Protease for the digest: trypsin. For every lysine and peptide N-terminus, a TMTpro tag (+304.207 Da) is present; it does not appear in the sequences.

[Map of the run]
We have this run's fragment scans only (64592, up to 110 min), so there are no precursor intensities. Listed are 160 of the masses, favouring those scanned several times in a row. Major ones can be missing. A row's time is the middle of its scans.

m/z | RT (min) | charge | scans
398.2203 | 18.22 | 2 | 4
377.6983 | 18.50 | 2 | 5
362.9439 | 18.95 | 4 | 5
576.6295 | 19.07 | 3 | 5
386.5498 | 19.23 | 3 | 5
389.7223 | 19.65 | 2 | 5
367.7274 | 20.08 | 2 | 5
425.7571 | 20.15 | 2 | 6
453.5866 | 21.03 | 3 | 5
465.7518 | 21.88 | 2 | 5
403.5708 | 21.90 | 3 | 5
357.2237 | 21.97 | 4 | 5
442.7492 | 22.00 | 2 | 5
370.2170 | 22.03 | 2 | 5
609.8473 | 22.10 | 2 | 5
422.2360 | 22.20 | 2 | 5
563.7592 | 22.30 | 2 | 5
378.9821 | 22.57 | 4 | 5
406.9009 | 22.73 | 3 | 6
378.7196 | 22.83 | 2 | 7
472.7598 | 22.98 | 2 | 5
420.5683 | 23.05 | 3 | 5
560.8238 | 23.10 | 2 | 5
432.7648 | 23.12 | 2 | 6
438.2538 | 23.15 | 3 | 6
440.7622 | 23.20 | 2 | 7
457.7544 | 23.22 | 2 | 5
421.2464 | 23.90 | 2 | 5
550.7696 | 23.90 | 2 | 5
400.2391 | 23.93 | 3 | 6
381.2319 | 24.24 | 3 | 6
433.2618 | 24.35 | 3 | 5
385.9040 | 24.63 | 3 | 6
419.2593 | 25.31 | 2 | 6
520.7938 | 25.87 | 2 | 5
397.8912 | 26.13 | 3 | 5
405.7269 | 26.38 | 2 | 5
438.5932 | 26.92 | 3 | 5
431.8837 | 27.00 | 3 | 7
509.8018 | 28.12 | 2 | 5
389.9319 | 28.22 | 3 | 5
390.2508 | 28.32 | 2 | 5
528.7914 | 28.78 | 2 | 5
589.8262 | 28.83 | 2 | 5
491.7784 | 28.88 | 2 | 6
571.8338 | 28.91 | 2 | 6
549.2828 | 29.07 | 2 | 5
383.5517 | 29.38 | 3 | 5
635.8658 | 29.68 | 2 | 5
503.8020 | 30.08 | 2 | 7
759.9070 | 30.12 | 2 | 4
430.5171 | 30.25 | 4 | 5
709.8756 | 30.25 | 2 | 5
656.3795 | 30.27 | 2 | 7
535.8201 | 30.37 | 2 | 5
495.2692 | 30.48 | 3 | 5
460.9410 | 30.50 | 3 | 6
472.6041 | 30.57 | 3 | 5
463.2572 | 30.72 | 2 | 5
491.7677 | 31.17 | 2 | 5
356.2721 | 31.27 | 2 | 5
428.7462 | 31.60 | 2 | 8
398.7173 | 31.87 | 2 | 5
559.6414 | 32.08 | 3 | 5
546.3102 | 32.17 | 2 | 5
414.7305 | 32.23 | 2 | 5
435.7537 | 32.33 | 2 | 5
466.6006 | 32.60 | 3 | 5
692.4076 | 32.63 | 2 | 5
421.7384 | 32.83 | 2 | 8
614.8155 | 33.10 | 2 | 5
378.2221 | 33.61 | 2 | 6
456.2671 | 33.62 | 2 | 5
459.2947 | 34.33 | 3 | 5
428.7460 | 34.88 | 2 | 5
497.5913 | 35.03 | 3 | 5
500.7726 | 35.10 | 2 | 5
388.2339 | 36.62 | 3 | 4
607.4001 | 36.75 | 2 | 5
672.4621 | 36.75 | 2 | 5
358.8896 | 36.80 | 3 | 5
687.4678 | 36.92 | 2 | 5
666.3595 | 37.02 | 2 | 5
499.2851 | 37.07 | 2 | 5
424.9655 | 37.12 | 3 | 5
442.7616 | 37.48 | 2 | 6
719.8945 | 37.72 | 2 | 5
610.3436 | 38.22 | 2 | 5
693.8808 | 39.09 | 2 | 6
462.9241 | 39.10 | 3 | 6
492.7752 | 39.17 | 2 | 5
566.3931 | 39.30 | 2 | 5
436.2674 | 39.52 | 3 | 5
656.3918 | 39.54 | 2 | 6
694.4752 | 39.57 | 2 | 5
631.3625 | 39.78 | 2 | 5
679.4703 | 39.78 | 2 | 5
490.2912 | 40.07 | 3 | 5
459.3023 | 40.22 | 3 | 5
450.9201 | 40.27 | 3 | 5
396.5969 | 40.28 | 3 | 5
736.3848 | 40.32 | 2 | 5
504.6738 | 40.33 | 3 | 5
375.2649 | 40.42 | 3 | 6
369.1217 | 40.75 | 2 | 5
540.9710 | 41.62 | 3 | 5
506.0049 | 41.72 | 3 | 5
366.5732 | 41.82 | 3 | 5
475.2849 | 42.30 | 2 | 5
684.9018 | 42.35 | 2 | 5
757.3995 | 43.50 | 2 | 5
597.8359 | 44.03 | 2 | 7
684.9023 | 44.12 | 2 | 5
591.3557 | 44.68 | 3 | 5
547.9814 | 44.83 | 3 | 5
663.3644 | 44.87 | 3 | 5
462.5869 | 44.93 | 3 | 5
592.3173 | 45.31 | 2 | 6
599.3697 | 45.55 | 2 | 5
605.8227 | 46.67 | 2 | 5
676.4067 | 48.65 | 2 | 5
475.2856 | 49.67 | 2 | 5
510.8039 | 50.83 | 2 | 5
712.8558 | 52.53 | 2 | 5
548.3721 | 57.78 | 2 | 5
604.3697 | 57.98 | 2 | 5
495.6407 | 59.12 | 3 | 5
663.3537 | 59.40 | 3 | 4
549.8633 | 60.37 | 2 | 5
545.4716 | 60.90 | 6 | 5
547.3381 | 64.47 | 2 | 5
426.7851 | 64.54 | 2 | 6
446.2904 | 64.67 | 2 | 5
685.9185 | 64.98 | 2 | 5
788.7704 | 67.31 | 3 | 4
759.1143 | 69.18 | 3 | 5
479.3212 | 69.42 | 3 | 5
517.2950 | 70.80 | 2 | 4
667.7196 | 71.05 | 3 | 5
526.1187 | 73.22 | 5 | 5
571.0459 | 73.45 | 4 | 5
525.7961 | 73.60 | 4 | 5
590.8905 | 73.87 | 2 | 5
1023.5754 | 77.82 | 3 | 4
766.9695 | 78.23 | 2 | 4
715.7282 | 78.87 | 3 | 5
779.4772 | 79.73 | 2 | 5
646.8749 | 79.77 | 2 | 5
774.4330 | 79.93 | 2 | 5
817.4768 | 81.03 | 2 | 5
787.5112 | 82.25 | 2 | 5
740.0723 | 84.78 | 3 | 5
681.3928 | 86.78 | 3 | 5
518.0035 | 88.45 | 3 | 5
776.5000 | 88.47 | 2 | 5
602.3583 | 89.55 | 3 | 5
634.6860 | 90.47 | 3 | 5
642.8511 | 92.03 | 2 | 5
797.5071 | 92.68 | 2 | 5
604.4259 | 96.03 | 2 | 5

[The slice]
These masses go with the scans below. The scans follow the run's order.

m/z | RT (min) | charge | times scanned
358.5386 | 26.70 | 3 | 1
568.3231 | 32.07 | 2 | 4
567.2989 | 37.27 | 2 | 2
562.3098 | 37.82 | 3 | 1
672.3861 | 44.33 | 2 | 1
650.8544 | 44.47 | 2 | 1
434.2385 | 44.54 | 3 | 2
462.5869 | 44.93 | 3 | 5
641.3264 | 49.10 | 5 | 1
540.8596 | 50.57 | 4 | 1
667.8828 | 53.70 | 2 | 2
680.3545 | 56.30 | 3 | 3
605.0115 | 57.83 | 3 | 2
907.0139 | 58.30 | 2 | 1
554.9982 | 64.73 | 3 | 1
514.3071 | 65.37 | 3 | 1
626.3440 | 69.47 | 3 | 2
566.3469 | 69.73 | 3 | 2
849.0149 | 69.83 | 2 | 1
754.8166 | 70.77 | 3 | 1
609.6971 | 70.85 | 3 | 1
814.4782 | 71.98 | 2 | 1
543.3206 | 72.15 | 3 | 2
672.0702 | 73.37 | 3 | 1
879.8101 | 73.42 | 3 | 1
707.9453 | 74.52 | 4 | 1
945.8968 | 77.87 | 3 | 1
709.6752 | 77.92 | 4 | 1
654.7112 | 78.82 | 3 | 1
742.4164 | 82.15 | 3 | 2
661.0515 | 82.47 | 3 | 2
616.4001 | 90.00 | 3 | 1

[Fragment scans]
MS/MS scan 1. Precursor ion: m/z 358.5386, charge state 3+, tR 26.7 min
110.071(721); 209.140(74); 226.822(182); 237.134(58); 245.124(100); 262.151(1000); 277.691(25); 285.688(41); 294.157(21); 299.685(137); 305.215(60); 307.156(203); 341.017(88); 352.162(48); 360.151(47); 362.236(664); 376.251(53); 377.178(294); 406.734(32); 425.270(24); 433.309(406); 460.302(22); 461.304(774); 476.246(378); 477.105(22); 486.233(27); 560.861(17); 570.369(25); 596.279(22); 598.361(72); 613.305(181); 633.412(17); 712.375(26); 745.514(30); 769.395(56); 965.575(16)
Peak labels:
262.151  y(2)
461.304  b(2)
110.071  Imm-H
362.236  b(1)
433.309  a(2)
476.246  y(4)
377.178  y(3)
307.156  y(5)^2+
613.305  y(5)
299.685  b(3)^2+
245.124  y(2)-17
209.140  int VH-28
598.361  b(3)
305.215  tag ion
237.134  int VH
352.162  int HVD
360.151  y(3)-17
406.734  b(5)^2+
712.375  y(6)
570.369  a(3)
596.279  y(5)-17
Peptide: GVHVDSR
Confidence: almost certain, 98%

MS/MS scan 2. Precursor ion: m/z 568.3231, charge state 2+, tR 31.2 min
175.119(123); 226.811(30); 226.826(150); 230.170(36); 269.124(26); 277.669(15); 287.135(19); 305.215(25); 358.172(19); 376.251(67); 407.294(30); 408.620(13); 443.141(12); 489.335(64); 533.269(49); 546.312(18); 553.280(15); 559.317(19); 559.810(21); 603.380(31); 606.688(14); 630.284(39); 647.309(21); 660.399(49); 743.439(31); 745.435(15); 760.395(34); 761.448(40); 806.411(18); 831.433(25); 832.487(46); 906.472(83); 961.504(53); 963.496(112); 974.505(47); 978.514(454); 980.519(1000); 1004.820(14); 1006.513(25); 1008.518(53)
Peak labels:
175.119  y(1)
376.251  b(1)
489.335  b(2)
660.399  b(4)
533.269  y(5)
832.487  b(6)
761.448  b(5)
630.284  y(6)-17
760.395  y(7)
743.439  b(5)-18
603.380  b(3)
305.215  tag ion
647.309  y(6)
559.810  parent-17^2+
358.172  y(3)-17
559.317  parent-18^2+
287.135  y(2)-17
Peptide: AINGTAER
Confidence: almost certain, 99%

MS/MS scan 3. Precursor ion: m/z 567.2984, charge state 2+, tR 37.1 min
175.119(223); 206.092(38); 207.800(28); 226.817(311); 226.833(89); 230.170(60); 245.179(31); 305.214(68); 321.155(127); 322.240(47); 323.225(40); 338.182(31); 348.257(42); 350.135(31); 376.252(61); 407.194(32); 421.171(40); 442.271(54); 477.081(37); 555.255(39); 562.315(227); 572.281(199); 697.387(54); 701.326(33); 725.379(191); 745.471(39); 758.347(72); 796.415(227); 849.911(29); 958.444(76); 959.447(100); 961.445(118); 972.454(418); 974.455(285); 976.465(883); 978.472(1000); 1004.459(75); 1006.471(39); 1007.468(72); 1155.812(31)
Peak labels:
562.315  b(3)
796.415  b(5)
175.119  y(1)
572.281  y(4)
725.379  b(4)
321.155  y(2)-17
758.347  y(6)
305.214  tag ion
376.252  b(1)
697.387  a(4)
348.257  a(1)
421.171  int GQ[+0.9840]YA
555.255  y(4)-17
701.326  y(5)
350.135  int GQ[+0.9840]Y
338.182  y(2)
Peptide: AGQ[+0.9840]YAYR
Confidence: almost certain, 99%

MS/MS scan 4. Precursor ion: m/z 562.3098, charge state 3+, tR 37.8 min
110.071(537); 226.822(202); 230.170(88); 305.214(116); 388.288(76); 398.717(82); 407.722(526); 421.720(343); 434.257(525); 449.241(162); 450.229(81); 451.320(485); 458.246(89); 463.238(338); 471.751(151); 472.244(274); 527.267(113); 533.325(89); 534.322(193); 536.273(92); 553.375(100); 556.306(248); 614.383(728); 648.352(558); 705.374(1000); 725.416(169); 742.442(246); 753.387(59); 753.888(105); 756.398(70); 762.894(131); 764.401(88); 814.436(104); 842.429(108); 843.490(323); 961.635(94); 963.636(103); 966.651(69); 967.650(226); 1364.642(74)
Peak labels:
705.374  b(4)
614.383  y(2)
648.352  b(3)
110.071  Imm-H
434.257  b(1)
451.320  y(1)
421.720  b(5)^2+
463.238  b(6)-18^2+
843.490  y(4)
472.244  b(6)^2+
556.306  parent-18^3+
742.442  y(3)
725.416  y(3)-17
305.214  tag ion
527.267  b(7)-18^2+
842.429  b(5)
814.436  a(5)
536.273  b(7)^2+
533.325  b(2)
Peptide: EVDGHTQYK
Confidence: almost certain, 99%

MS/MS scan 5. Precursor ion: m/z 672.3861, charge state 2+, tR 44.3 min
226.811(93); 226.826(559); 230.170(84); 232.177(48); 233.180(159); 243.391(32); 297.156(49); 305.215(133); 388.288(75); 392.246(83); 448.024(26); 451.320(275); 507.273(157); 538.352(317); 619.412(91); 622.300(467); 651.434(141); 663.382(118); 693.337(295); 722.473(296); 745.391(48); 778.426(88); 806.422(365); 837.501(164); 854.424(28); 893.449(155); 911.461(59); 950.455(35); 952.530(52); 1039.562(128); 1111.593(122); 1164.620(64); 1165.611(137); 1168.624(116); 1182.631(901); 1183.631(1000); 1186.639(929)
Peak labels:
622.300  b(3)
806.422  b(5)
538.352  y(2)
722.473  y(4)
693.337  b(4)
451.320  y(1)
837.501  y(5)
507.273  b(2)
893.449  b(6)
651.434  y(3)
305.215  tag ion
663.382  parent-18^2+
778.426  a(5)
392.246  b(1)
952.530  y(6)
Peptide: SDDALSK
Confidence: almost certain, 99%

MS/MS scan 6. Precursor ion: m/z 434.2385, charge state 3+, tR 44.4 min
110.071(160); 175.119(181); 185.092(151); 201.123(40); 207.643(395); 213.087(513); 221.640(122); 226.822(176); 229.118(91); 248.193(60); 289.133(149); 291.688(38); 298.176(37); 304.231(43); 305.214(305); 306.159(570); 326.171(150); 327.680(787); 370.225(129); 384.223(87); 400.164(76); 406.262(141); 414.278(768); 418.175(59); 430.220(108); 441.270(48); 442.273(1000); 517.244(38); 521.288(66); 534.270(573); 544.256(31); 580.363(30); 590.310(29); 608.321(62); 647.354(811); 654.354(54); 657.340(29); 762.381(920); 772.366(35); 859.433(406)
Peak labels:
442.273  b(1)
762.381  y(6)
647.354  y(5)
327.680  b(3)^2+
414.278  a(1)
534.270  y(4)
306.159  y(2)
213.087  int PD
859.433  y(7)
305.214  tag ion
175.119  y(1)
110.071  Imm-H
185.092  int PD-28
326.171  int PDI
289.133  y(2)-17
221.640  b(1)^2+
430.220  y(7)^2+
229.118  int DI
384.223  b(4)^2+
418.175  y(3)-17
654.354  b(3)
201.123  int DI-28
517.244  y(4)-17
Peptide: HPDIVEMR
Confidence: almost certain, 99%

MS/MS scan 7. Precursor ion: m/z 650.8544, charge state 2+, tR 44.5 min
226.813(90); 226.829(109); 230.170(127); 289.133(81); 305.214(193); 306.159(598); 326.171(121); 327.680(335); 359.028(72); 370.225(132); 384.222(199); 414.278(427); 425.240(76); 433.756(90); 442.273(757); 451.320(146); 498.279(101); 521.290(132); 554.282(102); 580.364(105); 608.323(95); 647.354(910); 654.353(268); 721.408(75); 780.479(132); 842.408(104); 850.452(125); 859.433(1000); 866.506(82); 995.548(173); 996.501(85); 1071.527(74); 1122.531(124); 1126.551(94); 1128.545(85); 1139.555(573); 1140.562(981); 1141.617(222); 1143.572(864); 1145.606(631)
The same neutral mass as scan 6, at another charge and at about the same time. The peaks in common include that scan's b(1), b(3), b(4)^2+, y(2), y(5) and y(7).
Peak labels:
859.433  y(7)
647.354  y(5)
442.273  b(1)
306.159  y(2)
414.278  a(1)
654.353  b(3)
384.222  b(4)^2+
305.214  tag ion
995.548  b(6)
326.171  int PDI
842.408  y(7)-17
554.282  int PDIVE
498.279  b(6)^2+
433.756  b(5)^2+
866.506  b(5)
289.133  y(2)-17
425.240  int PDIV
Peptide: HPDIVEMR
Confidence: almost certain, 98%

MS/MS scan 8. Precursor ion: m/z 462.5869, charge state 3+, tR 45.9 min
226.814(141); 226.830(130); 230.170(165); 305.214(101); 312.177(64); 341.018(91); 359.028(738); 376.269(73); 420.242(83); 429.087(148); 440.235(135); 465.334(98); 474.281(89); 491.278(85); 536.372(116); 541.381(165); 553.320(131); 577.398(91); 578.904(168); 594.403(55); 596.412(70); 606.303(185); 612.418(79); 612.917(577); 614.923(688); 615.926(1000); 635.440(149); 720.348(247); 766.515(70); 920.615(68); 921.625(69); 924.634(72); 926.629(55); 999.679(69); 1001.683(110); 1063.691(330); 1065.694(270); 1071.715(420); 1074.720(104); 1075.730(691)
Peak labels:
720.348  b(4)
606.303  b(3)
440.235  y(3)
553.320  y(4)
305.214  tag ion
491.278  b(2)
420.242  b(1)
312.177  y(2)
Peptide: DADNLLQHR
Confidence: highly likely, 90%

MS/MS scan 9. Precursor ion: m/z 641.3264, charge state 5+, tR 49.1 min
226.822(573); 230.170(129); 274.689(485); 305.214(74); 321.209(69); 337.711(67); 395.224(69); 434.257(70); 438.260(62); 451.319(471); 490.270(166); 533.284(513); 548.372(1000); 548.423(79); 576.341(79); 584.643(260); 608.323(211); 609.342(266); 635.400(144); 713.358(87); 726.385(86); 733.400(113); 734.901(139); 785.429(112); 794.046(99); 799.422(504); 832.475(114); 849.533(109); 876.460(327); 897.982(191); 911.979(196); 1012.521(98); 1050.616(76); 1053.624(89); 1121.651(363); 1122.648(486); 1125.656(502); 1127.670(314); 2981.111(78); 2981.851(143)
Peak labels:
548.372  y(2)
799.422  b(11)^2+
274.689  y(2)^2+
451.319  y(1)
876.460  b(13)^2+
584.643  b(13)^3+
608.323  b(14)^3+
911.979  b(14)^2+
490.270  b(10)^3+
635.400  y(3)
734.901  b(10)^2+
1012.521  b(16)^2+
713.358  b(17)^3+
726.385  b(10)-17^2+
576.341  b(2)
305.214  tag ion
395.224  y(5)-17^2+
337.711  y(4)-18^2+
Peptide: RDVRPPAGWEEPGASNNSGDNGSPK
Confidence: highly likely, 90%

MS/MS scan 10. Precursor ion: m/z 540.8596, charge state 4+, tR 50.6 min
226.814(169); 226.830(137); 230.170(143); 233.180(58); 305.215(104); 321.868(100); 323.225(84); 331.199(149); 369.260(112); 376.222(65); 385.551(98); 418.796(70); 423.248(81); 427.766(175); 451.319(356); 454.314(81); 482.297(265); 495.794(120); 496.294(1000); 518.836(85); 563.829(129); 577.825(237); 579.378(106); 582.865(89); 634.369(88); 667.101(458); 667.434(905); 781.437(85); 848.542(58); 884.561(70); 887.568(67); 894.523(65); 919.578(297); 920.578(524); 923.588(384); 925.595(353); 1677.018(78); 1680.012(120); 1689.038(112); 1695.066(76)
Peak labels:
451.319  y(1)
369.260  b(1)^2+
305.215  tag ion
582.865  b(5)^2+
518.836  b(4)^2+
454.314  b(3)^2+
418.796  b(2)^2+
Peptide: KVAEQLKK
Confidence: highly likely, 90%

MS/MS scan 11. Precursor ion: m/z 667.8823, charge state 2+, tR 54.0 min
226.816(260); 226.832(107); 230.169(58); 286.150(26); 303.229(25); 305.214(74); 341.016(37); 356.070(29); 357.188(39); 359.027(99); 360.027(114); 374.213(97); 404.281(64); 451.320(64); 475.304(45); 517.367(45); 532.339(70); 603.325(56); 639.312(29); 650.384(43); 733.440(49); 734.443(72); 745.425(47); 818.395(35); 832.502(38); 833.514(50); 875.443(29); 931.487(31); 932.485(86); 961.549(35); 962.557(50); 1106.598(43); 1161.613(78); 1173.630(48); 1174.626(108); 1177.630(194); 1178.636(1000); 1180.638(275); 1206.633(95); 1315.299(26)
Peak labels:
374.213  y(3)
305.214  tag ion
404.281  b(1)
733.440  b(4)
517.367  b(2)
357.188  y(3)-17
832.502  b(5)
961.549  b(6)
818.395  y(7)
931.487  y(8)
286.150  y(2)-17
Peptide: VISQ[+0.9840]VEAQR
Confidence: more likely than not, 80%
Other candidates: none of these (less likely, 20%)

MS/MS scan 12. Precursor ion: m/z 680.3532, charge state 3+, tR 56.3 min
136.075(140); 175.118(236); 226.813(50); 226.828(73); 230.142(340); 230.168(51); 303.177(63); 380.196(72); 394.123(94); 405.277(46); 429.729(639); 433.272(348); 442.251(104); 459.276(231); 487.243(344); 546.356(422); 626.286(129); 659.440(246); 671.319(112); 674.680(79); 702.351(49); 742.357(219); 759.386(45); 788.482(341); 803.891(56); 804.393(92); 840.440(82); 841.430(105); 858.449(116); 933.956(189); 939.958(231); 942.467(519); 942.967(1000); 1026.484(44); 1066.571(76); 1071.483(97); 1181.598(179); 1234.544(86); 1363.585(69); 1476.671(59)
Peak labels:
429.729  y(7)^2+
546.356  b(2)
433.272  b(1)
487.243  y(8)^2+
788.482  b(4)
230.142  y(3)^2+
659.440  b(3)
175.118  y(1)
459.276  y(3)
742.357  y(6)-17
1181.598  b(7)
136.075  Imm-Y
626.286  y(10)^2+
858.449  y(7)
671.319  y(5)-17
841.430  y(7)-17
442.251  y(3)-17
1071.483  y(9)-17
394.123  int YDD
804.393  y(13)^2+ isotope
1234.544  y(10)-17
840.440  y(7)-18
674.680  parent-17^3+
1066.571  b(6)
380.196  y(6)^2+
1363.585  y(11)-17
1476.671  y(12)-17
803.891  y(13)^2+
405.277  a(1)
759.386  y(6)
Peptide: QLLEYDDVANDQRR
Confidence: almost certain, 99%

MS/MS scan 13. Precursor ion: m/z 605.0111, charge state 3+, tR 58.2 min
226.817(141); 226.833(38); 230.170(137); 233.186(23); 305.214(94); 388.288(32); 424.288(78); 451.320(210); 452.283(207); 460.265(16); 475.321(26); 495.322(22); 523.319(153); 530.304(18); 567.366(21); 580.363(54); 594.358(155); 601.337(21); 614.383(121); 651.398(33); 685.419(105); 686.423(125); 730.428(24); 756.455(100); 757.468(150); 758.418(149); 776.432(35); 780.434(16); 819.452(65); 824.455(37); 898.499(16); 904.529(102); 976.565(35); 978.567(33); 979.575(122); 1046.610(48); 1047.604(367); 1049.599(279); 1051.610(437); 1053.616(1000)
Peak labels:
451.320  y(1)
305.214  tag ion
819.452  b(5)
580.363  y(2)
976.565  y(6)-18
651.398  y(3)
475.321  b(2)
Peptide: GIESQITEAEK
Confidence: highly likely, 90%

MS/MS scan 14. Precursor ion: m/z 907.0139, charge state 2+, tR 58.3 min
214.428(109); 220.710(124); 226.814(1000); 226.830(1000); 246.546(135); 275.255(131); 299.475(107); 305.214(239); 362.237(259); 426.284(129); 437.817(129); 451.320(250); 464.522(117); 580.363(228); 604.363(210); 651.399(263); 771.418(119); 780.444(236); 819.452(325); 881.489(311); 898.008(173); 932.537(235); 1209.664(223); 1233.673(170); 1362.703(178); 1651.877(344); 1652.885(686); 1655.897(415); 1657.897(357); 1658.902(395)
Same neutral mass as scan 13, in a different charge state and at about the same time. Shared peaks include that scan's b(5), y(1), y(2) and y(3).
Peak labels:
819.452  b(5)
881.489  y(5)
651.399  y(3)
362.237  b(1)
451.320  y(1)
305.214  tag ion
780.444  y(4)
932.537  b(6)
580.363  y(2)
1209.664  y(8)
604.363  b(3)
1362.703  b(10)
898.008  parent-18^2+
1233.673  b(9)
Peptide: GIESQITEAEK
Confidence: almost certain, 99%

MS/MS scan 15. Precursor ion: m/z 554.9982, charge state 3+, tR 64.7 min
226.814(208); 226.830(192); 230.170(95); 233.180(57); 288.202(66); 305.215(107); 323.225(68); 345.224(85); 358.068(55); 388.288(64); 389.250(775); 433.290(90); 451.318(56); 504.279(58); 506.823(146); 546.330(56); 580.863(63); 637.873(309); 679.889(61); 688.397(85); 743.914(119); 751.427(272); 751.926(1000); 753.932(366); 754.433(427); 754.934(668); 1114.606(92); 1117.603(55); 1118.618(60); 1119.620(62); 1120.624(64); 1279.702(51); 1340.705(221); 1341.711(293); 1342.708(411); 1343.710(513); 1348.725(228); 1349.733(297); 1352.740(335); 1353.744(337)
Peak labels:
389.250  y(3)
637.873  b(5)^2+
506.823  b(3)^2+
305.215  tag ion
433.290  b(2)^2+
688.397  b(6)^2+
288.202  y(2)
679.889  b(6)-17^2+
504.279  y(4)
Peptide: QKFFDTLR
Confidence: almost certain, 99%

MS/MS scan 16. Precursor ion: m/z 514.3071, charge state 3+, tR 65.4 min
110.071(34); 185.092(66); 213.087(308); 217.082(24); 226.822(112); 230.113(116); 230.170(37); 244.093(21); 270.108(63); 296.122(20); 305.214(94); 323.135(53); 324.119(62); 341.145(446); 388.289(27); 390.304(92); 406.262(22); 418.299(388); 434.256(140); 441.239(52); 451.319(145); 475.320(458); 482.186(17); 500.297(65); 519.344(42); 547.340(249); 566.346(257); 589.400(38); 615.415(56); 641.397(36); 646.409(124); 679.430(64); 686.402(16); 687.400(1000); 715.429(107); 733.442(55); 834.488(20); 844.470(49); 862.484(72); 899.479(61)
Peak labels:
566.346  y(2)
547.340  b(2)
451.319  y(1)
434.256  b(1)
646.409  b(3)
715.429  b(4)-18
305.214  tag ion
862.484  b(5)
679.430  y(3)
733.442  b(4)
844.470  b(5)-18
519.344  a(2)
406.262  a(1)
834.488  a(5)
Peptide: EIVSELDK
Confidence: almost certain, 99%

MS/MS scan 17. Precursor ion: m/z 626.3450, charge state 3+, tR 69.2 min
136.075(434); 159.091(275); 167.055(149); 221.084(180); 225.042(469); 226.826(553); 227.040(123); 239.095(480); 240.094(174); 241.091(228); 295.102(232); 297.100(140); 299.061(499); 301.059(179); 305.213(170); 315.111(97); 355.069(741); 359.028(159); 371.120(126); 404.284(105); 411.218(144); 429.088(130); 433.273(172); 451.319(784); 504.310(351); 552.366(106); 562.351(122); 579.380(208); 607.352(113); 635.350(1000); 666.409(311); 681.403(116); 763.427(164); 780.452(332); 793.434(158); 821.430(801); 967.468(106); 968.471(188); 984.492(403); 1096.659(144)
Peak labels:
635.350  b(3)
821.430  b(4)
451.319  y(1)
136.075  Imm-Y
984.492  b(5)
504.310  b(2)
780.452  y(4)
666.409  y(3)
159.091  Imm-W
579.380  y(2)
433.273  b(1)
305.213  tag ion
763.427  y(4)-17
793.434  a(4)
562.351  y(2)-17
607.352  a(3)
967.468  b(5)-17
Peptide: QAMWYINSQK
Confidence: almost certain, 99%

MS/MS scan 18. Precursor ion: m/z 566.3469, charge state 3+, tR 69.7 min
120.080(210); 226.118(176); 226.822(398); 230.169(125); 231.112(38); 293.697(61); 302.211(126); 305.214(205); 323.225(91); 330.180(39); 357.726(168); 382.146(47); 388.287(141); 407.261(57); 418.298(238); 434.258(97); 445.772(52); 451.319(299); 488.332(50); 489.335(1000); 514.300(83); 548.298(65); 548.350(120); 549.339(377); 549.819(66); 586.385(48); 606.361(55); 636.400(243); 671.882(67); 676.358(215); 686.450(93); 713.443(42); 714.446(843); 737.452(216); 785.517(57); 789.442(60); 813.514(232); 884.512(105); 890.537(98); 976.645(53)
Peak labels:
489.335  b(2)
714.446  b(4)
451.319  y(1)
636.400  y(3)
418.298  b(1)
813.514  b(5)
737.452  y(4)
120.080  Imm-F
305.214  tag ion
226.118  int PQ
884.512  y(5)
686.450  a(4)
785.517  a(5)
586.385  b(3)
Peptide: LAPQVFTANK
Confidence: almost certain, 99%

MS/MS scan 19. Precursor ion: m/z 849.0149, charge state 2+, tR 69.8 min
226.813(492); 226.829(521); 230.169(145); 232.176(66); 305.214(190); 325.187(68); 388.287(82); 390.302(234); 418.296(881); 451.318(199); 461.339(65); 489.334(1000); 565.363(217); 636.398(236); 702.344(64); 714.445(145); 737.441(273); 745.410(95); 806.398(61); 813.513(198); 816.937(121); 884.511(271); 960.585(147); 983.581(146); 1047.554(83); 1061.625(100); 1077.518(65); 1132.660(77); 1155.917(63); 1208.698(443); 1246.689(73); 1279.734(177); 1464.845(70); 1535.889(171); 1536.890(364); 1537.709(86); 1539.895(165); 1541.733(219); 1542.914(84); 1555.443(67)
The same neutral mass as scan 18, in a different charge state and at about the same time. The peaks in common include scan 18's b(1), b(2), b(4), b(5), y(1), y(3), y(4) and y(5).
Peak labels:
489.334  b(2)
418.296  b(1)
1208.698  y(8)
737.441  y(4)
884.511  y(5)
636.398  y(3)
390.302  a(1)
565.363  y(2)
451.318  y(1)
813.513  b(5)
305.214  tag ion
1279.734  y(9)
960.585  b(6)
983.581  y(6)
714.445  b(4)
1061.625  b(7)
1132.660  b(8)
1246.689  b(9)
325.187  int PQV
461.339  a(2)
Peptide: LAPQVFTANK
Confidence: almost certain, 99%

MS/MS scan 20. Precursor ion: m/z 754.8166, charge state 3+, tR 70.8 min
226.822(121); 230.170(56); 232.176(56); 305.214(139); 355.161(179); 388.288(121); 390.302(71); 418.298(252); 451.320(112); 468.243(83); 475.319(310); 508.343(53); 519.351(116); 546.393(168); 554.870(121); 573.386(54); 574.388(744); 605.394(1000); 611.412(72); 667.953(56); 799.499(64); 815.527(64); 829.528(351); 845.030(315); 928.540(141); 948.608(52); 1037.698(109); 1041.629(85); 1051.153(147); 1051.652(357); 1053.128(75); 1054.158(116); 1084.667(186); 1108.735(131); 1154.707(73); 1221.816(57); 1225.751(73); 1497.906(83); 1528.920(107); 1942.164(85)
Peak labels:
605.394  y(3)
574.388  b(3)
829.528  b(10)^2+
845.030  y(10)^2+
475.319  b(2)
418.298  b(1)
355.161  int PQE
546.393  a(3)
928.540  b(6)
305.214  tag ion
1108.735  y(5)
554.870  y(5)^2+
519.351  y(4)^2+
451.320  y(1)
1037.698  y(4)
1041.629  b(7)
468.243  int PQEI
1225.751  b(9)
1154.707  b(8)
611.412  y(6)^2+
390.302  a(1)
799.499  b(5)
1221.816  y(6)
667.953  y(7)^2+
508.343  y(2)
Peptide: IGVPQEIIAKPGK
Confidence: almost certain, 99%

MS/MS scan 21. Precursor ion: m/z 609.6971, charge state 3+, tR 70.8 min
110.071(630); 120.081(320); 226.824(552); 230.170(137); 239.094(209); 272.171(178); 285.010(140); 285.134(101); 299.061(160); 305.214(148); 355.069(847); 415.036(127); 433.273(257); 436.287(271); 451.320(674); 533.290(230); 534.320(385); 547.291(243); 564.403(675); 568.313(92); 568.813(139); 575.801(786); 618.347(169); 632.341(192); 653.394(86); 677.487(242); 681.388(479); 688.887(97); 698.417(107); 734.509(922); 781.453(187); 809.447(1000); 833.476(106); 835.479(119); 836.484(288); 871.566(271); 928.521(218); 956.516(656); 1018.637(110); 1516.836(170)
Peak labels:
809.447  b(4)
734.509  y(4)
575.801  b(7)^2+
564.403  y(2)
451.320  y(1)
956.516  b(5)
110.071  Imm-H
681.388  b(3)
534.320  b(2)
120.081  Imm-F
436.287  y(5)^2+
871.566  y(5)
433.273  b(1)
547.291  b(6)^2+
677.487  y(3)
928.521  a(5)
632.341  b(8)^2+
781.453  a(4)
305.214  tag ion
1018.637  y(6)
285.134  int FH
688.887  b(9)^2+
653.394  a(3)
Peptide: QTFQFHGILK
Confidence: almost certain, 99%

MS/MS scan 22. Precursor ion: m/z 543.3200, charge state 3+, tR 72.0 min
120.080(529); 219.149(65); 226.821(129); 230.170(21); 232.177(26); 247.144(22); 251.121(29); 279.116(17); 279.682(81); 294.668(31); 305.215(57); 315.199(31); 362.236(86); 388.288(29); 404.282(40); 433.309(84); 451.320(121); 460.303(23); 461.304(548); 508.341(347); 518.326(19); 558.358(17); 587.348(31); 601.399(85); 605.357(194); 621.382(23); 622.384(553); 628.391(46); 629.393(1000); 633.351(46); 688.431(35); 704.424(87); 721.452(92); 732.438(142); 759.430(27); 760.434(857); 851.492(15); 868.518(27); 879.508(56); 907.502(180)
Peak labels:
629.393  b(4)
760.434  b(5)
622.384  y(3)
461.304  b(2)
120.080  Imm-F
508.341  y(2)
605.357  y(3)-17
907.502  b(6)
732.438  a(5)
451.320  y(1)
721.452  y(4)
704.424  y(4)-17
362.236  b(1)
601.399  a(4)
433.309  a(2)
219.149  int FV-28
305.215  tag ion
879.508  a(6)
251.121  int MF-28
868.518  y(5)
247.144  int FV
558.358  b(3)
279.116  int MF
851.492  y(5)-17
Peptide: GVPAMFVNGK
Confidence: almost certain, 99%

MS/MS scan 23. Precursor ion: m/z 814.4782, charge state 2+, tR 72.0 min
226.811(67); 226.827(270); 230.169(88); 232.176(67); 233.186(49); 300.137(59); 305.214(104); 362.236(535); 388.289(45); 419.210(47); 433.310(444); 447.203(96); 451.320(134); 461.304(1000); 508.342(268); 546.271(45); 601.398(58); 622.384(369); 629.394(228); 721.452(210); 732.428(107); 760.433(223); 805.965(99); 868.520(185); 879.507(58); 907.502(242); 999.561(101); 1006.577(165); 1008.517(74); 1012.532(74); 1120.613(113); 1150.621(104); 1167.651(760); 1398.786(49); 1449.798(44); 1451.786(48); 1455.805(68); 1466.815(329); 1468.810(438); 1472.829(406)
The same neutral mass as scan 22, in a different charge state and at about the same time. Shared peaks include scan 22's b(4), b(5), b(6), y(1), y(2), y(3), y(4) and y(5).
Peak labels:
461.304  b(2)
1167.651  y(8)
362.236  b(1)
433.310  a(2)
622.384  y(3)
508.342  y(2)
907.502  b(6)
629.394  b(4)
760.433  b(5)
721.452  y(4)
868.520  y(5)
1006.577  b(7)
451.320  y(1)
1120.613  b(8)
1150.621  y(8)-17
305.214  tag ion
999.561  y(6)
805.965  parent-17^2+
447.203  int PAMF
300.137  int PAM
601.398  a(4)
879.507  a(6)
546.271  int PAMFV
Peptide: GVPAMFVNGK
Confidence: almost certain, 99%

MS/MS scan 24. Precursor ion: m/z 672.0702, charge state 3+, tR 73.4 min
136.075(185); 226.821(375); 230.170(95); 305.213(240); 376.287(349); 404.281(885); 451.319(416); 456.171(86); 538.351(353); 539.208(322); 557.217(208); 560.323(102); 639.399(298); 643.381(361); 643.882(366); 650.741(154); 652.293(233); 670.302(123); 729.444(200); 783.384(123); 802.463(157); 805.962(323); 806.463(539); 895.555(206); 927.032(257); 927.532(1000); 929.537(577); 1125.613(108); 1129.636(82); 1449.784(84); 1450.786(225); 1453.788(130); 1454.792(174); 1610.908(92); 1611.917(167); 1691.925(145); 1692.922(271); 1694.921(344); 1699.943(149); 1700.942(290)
Peak labels:
404.281  b(1)
806.463  y(11)^2+ isotope
451.319  y(1)
643.882  y(8)^2+ isotope
643.381  y(8)^2+
376.287  a(1)
805.962  y(11)^2+
305.213  tag ion
895.555  y(5)
729.444  b(4)
136.075  Imm-Y
1611.917  y(11) isotope
560.323  b(7)^2+
1610.908  y(11)
Peptide: VPLDAYRPTFVK
Confidence: highly likely, 85%
Other candidates: VPIDAYRPTFVK (less likely, 5%)
These differ only by I and L, which have the same mass.

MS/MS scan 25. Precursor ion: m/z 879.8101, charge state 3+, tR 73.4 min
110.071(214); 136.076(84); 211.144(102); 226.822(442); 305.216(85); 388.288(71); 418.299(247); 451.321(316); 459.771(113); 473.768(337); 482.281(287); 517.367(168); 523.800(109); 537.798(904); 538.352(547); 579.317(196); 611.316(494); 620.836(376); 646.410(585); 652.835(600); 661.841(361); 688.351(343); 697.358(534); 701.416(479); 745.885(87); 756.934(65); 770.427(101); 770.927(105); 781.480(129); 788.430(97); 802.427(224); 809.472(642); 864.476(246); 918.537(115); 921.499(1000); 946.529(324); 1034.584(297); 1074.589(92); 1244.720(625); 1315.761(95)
Peak labels:
921.499  y(5)
537.798  b(6)^2+
809.472  b(4)
1244.720  y(8)
652.835  b(8)-18^2+
646.410  b(3)
538.352  y(2)
697.358  b(9)^2+
611.316  b(7)^2+
701.416  y(3)
661.841  b(8)^2+
688.351  b(9)-18^2+
473.768  b(5)^2+
946.529  b(5)
451.321  y(1)
1034.584  y(6)
418.299  b(1)
864.476  y(4)
802.427  b(11)^2+
110.071  Imm-H
517.367  b(2)
781.480  a(4)
918.537  a(5)
211.144  int PL
1315.761  y(9)
1074.589  b(6)
745.885  b(10)^2+
305.216  tag ion
136.076  Imm-Y
Peptide: LVEYHQM[+15.9949]TAPLIGYYSK
Confidence: almost certain, 99%

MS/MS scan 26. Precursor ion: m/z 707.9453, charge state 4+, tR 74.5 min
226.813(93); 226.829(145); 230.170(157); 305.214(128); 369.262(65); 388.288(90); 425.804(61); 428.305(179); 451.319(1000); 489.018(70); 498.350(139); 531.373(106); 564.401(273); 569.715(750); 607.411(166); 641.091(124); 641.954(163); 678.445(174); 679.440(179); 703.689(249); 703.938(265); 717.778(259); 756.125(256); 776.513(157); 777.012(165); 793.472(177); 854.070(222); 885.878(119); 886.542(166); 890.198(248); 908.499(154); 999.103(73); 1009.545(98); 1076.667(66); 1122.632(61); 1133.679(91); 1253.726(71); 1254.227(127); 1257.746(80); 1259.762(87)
Peak labels:
451.319  y(1)
569.715  b(7)^3+
564.401  y(2)
703.938  parent-17^4+ isotope
717.778  b(11)^3+
703.689  parent-17^4+
854.070  b(7)^2+
428.305  b(3)^3+
679.440  b(10)^3+
793.472  y(4)
678.445  y(3)
607.411  b(8)^3+
641.954  b(3)^2+
908.499  y(5)
498.350  b(5)^3+
305.214  tag ion
641.091  b(9)^3+
531.373  b(6)^3+
1009.545  y(6)
369.262  b(1)^2+
425.804  b(2)^2+
1122.632  y(7)
Peptide: KIKPIVDLTDDNLK
Confidence: almost certain, 99%

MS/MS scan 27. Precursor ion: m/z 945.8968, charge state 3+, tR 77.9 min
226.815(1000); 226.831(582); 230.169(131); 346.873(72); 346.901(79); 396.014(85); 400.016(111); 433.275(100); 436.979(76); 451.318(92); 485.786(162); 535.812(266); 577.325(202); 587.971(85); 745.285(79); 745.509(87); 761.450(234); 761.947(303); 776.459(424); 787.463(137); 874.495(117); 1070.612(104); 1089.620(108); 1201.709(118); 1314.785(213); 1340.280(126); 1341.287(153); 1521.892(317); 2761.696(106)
Peak labels:
776.459  y(5)
1521.892  y(9)
761.947  y(9)^2+ isotope
761.450  y(9)^2+
1314.785  b(10)
577.325  b(3)
787.463  b(5)
1201.709  b(9)
874.495  b(6)
1070.612  b(8)-18
433.275  b(1)
451.318  y(1)
Peptide: QGSPLSLTLIPESKPGNGK
Confidence: highly likely, 90%

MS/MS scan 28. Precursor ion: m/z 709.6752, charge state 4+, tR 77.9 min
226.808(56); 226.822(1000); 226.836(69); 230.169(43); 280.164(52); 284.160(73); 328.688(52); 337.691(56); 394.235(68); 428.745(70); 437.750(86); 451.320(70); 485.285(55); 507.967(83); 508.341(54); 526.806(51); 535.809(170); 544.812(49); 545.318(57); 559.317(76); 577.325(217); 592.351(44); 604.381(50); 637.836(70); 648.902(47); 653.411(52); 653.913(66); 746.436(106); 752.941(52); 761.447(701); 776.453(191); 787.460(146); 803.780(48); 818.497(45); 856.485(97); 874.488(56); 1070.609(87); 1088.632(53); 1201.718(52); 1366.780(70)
Same neutral mass as scan 27, in a different charge state and at about the same time. Shared peaks include scan 27's b(3), b(5), b(6), b(9), y(1), y(5) and y(9)^2+.
Peak labels:
761.447  y(9)^2+
577.325  b(3)
776.453  y(5)
787.460  b(5)
746.436  int PESK
856.485  b(6)-18
1070.609  b(8)-18
507.967  y(9)^3+
559.317  b(3)-18
451.320  y(1)
874.488  b(6)
508.341  y(2)
1088.632  b(8)
1201.718  b(9)
752.941  y(9)-17^2+
Peptide: QGSPLSLTLIPESKPGNGK
Confidence: almost certain, 99%

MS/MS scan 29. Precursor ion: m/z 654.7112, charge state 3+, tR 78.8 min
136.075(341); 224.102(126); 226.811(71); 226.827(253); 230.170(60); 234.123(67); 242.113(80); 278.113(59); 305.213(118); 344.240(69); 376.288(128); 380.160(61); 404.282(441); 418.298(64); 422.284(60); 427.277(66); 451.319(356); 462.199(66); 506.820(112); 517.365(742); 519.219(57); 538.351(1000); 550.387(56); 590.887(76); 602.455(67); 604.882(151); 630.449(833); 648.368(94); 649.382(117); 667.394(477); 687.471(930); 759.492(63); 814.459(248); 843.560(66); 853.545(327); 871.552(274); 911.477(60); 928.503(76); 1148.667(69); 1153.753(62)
Peak labels:
538.351  y(2)
687.471  b(4)
630.449  b(3)
517.365  b(2)
667.394  y(3)
404.282  b(1)
451.319  y(1)
136.075  Imm-Y
853.545  b(6)-18
871.552  b(6)
814.459  y(4)
376.288  a(1)
224.102  int GPS-18
305.213  tag ion
649.382  y(3)-18
242.113  int GPS
928.503  y(5)
1148.667  b(8)
602.455  a(3)
843.560  a(6)
462.199  int PSYN
911.477  y(5)-17
278.113  int YN
Peptide: VLLGPSYNFESK
Confidence: almost certain, 99%

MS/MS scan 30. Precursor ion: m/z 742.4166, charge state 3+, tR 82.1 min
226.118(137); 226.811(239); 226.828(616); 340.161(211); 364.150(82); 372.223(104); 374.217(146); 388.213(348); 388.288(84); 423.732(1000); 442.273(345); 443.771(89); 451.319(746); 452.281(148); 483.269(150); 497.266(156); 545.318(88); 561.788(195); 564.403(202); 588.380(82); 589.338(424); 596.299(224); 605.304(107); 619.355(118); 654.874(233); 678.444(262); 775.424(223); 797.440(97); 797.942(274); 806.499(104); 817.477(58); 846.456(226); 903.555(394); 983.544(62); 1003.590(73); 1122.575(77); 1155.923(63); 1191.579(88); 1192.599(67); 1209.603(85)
Peak labels:
423.732  b(4)^2+
451.319  y(1)
589.338  b(2)
903.555  y(5)
388.213  b(3)^2+
442.273  b(1)
678.444  y(3)
846.456  b(4)
596.299  b(7)-18^2+
775.424  b(3)
340.161  int PQN
564.403  y(2)
561.788  b(6)^2+
497.266  b(5)^2+
452.281  y(5)^2+
226.118  int PQ
605.304  b(7)^2+
806.499  y(4)
443.771  y(5)-17^2+
1191.579  b(7)-18
1209.603  b(7)
364.150  int FES
1122.575  b(6)
Peptide: HFWAFESLPQNIK
Confidence: almost certain, 99%

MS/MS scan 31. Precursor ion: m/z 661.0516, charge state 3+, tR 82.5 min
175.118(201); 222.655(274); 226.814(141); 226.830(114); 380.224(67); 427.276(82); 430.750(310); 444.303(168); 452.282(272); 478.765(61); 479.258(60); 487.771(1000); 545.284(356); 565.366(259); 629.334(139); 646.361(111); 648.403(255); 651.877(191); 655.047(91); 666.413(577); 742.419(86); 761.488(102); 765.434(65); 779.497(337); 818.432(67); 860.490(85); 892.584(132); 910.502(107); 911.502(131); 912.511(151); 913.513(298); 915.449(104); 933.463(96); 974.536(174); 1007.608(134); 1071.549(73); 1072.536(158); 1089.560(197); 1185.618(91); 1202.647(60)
Peak labels:
487.771  y(8)^2+
666.413  b(3)
545.284  y(9)^2+
779.497  b(4)
430.750  y(7)^2+
222.655  y(3)^2+
452.282  b(1)
565.366  b(2)
648.403  b(3)-18
175.118  y(1)
1089.560  y(9)
974.536  y(8)
444.303  y(3)
1072.536  y(9)-17
629.334  y(5)-17
1007.608  b(6)
892.584  b(5)
646.361  y(5)
761.488  b(4)-18
1185.618  y(10)-17
655.047  parent-18^3+
742.419  y(6)-17
860.490  y(7)
427.276  y(3)-17
1071.549  y(9)-18
380.224  y(6)^2+
765.434  y(13)^2+
478.765  y(8)-18^2+
479.258  y(8)-17^2+
1202.647  y(10)
Peptide: FITIIN[+0.9840]NTLSDIRR
Confidence: almost certain, 99%

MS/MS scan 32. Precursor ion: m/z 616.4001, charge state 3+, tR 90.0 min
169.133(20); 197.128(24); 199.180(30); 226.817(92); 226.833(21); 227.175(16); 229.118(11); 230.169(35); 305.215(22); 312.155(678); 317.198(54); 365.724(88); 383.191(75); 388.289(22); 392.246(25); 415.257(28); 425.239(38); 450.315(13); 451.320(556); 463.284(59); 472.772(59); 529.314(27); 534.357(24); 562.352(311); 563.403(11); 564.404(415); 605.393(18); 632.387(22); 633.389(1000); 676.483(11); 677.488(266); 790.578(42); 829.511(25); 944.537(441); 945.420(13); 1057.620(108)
Peak labels:
633.389  b(4)
312.155  int PVD
451.320  y(1)
944.537  b(7)
564.404  y(2)
562.352  b(3)
677.488  y(3)
1057.620  b(8)
383.191  int APVD
463.284  b(2)
790.578  y(4)
425.239  int PVDL
199.180  int LI-28
829.511  b(6)
392.246  b(1)
197.128  int PV
534.357  a(3)
305.215  tag ion
169.133  int PV-28
605.393  a(4)
227.175  int LI
229.118  int DL
Peptide: SAVAPVDLILLK
Confidence: almost certain, 99%

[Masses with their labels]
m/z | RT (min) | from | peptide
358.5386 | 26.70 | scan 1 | GVHVDSR
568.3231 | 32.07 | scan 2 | AINGTAER
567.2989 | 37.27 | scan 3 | AGQ[+0.9840]YAYR
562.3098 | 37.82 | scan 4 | EVDGHTQYK
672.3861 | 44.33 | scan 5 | SDDALSK
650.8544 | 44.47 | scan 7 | HPDIVEMR
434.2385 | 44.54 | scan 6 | HPDIVEMR
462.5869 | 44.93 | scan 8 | DADNLLQHR
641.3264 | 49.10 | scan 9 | RDVRPPAGWEEPGASNNSGDNGSPK
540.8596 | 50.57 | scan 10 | KVAEQLKK
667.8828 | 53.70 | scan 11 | VISQ[+0.9840]VEAQR (uncertain)
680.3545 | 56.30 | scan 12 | QLLEYDDVANDQRR
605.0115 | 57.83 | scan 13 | GIESQITEAEK
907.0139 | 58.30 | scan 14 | GIESQITEAEK
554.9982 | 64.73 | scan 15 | QKFFDTLR
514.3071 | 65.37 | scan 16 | EIVSELDK
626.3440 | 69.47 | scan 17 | QAMWYINSQK
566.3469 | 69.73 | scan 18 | LAPQVFTANK
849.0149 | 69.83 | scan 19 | LAPQVFTANK
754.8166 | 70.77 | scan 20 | IGVPQEIIAKPGK
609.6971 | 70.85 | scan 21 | QTFQFHGILK
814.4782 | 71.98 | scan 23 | GVPAMFVNGK
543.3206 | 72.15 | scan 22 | GVPAMFVNGK
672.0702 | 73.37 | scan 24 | VPLDAYRPTFVK
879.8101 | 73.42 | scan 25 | LVEYHQM[+15.9949]TAPLIGYYSK
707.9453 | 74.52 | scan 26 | KIKPIVDLTDDNLK
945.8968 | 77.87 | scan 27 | QGSPLSLTLIPESKPGNGK
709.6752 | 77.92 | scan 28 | QGSPLSLTLIPESKPGNGK
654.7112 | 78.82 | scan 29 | VLLGPSYNFESK
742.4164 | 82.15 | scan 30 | HFWAFESLPQNIK
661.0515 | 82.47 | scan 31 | FITIIN[+0.9840]NTLSDIRR
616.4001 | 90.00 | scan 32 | SAVAPVDLILLK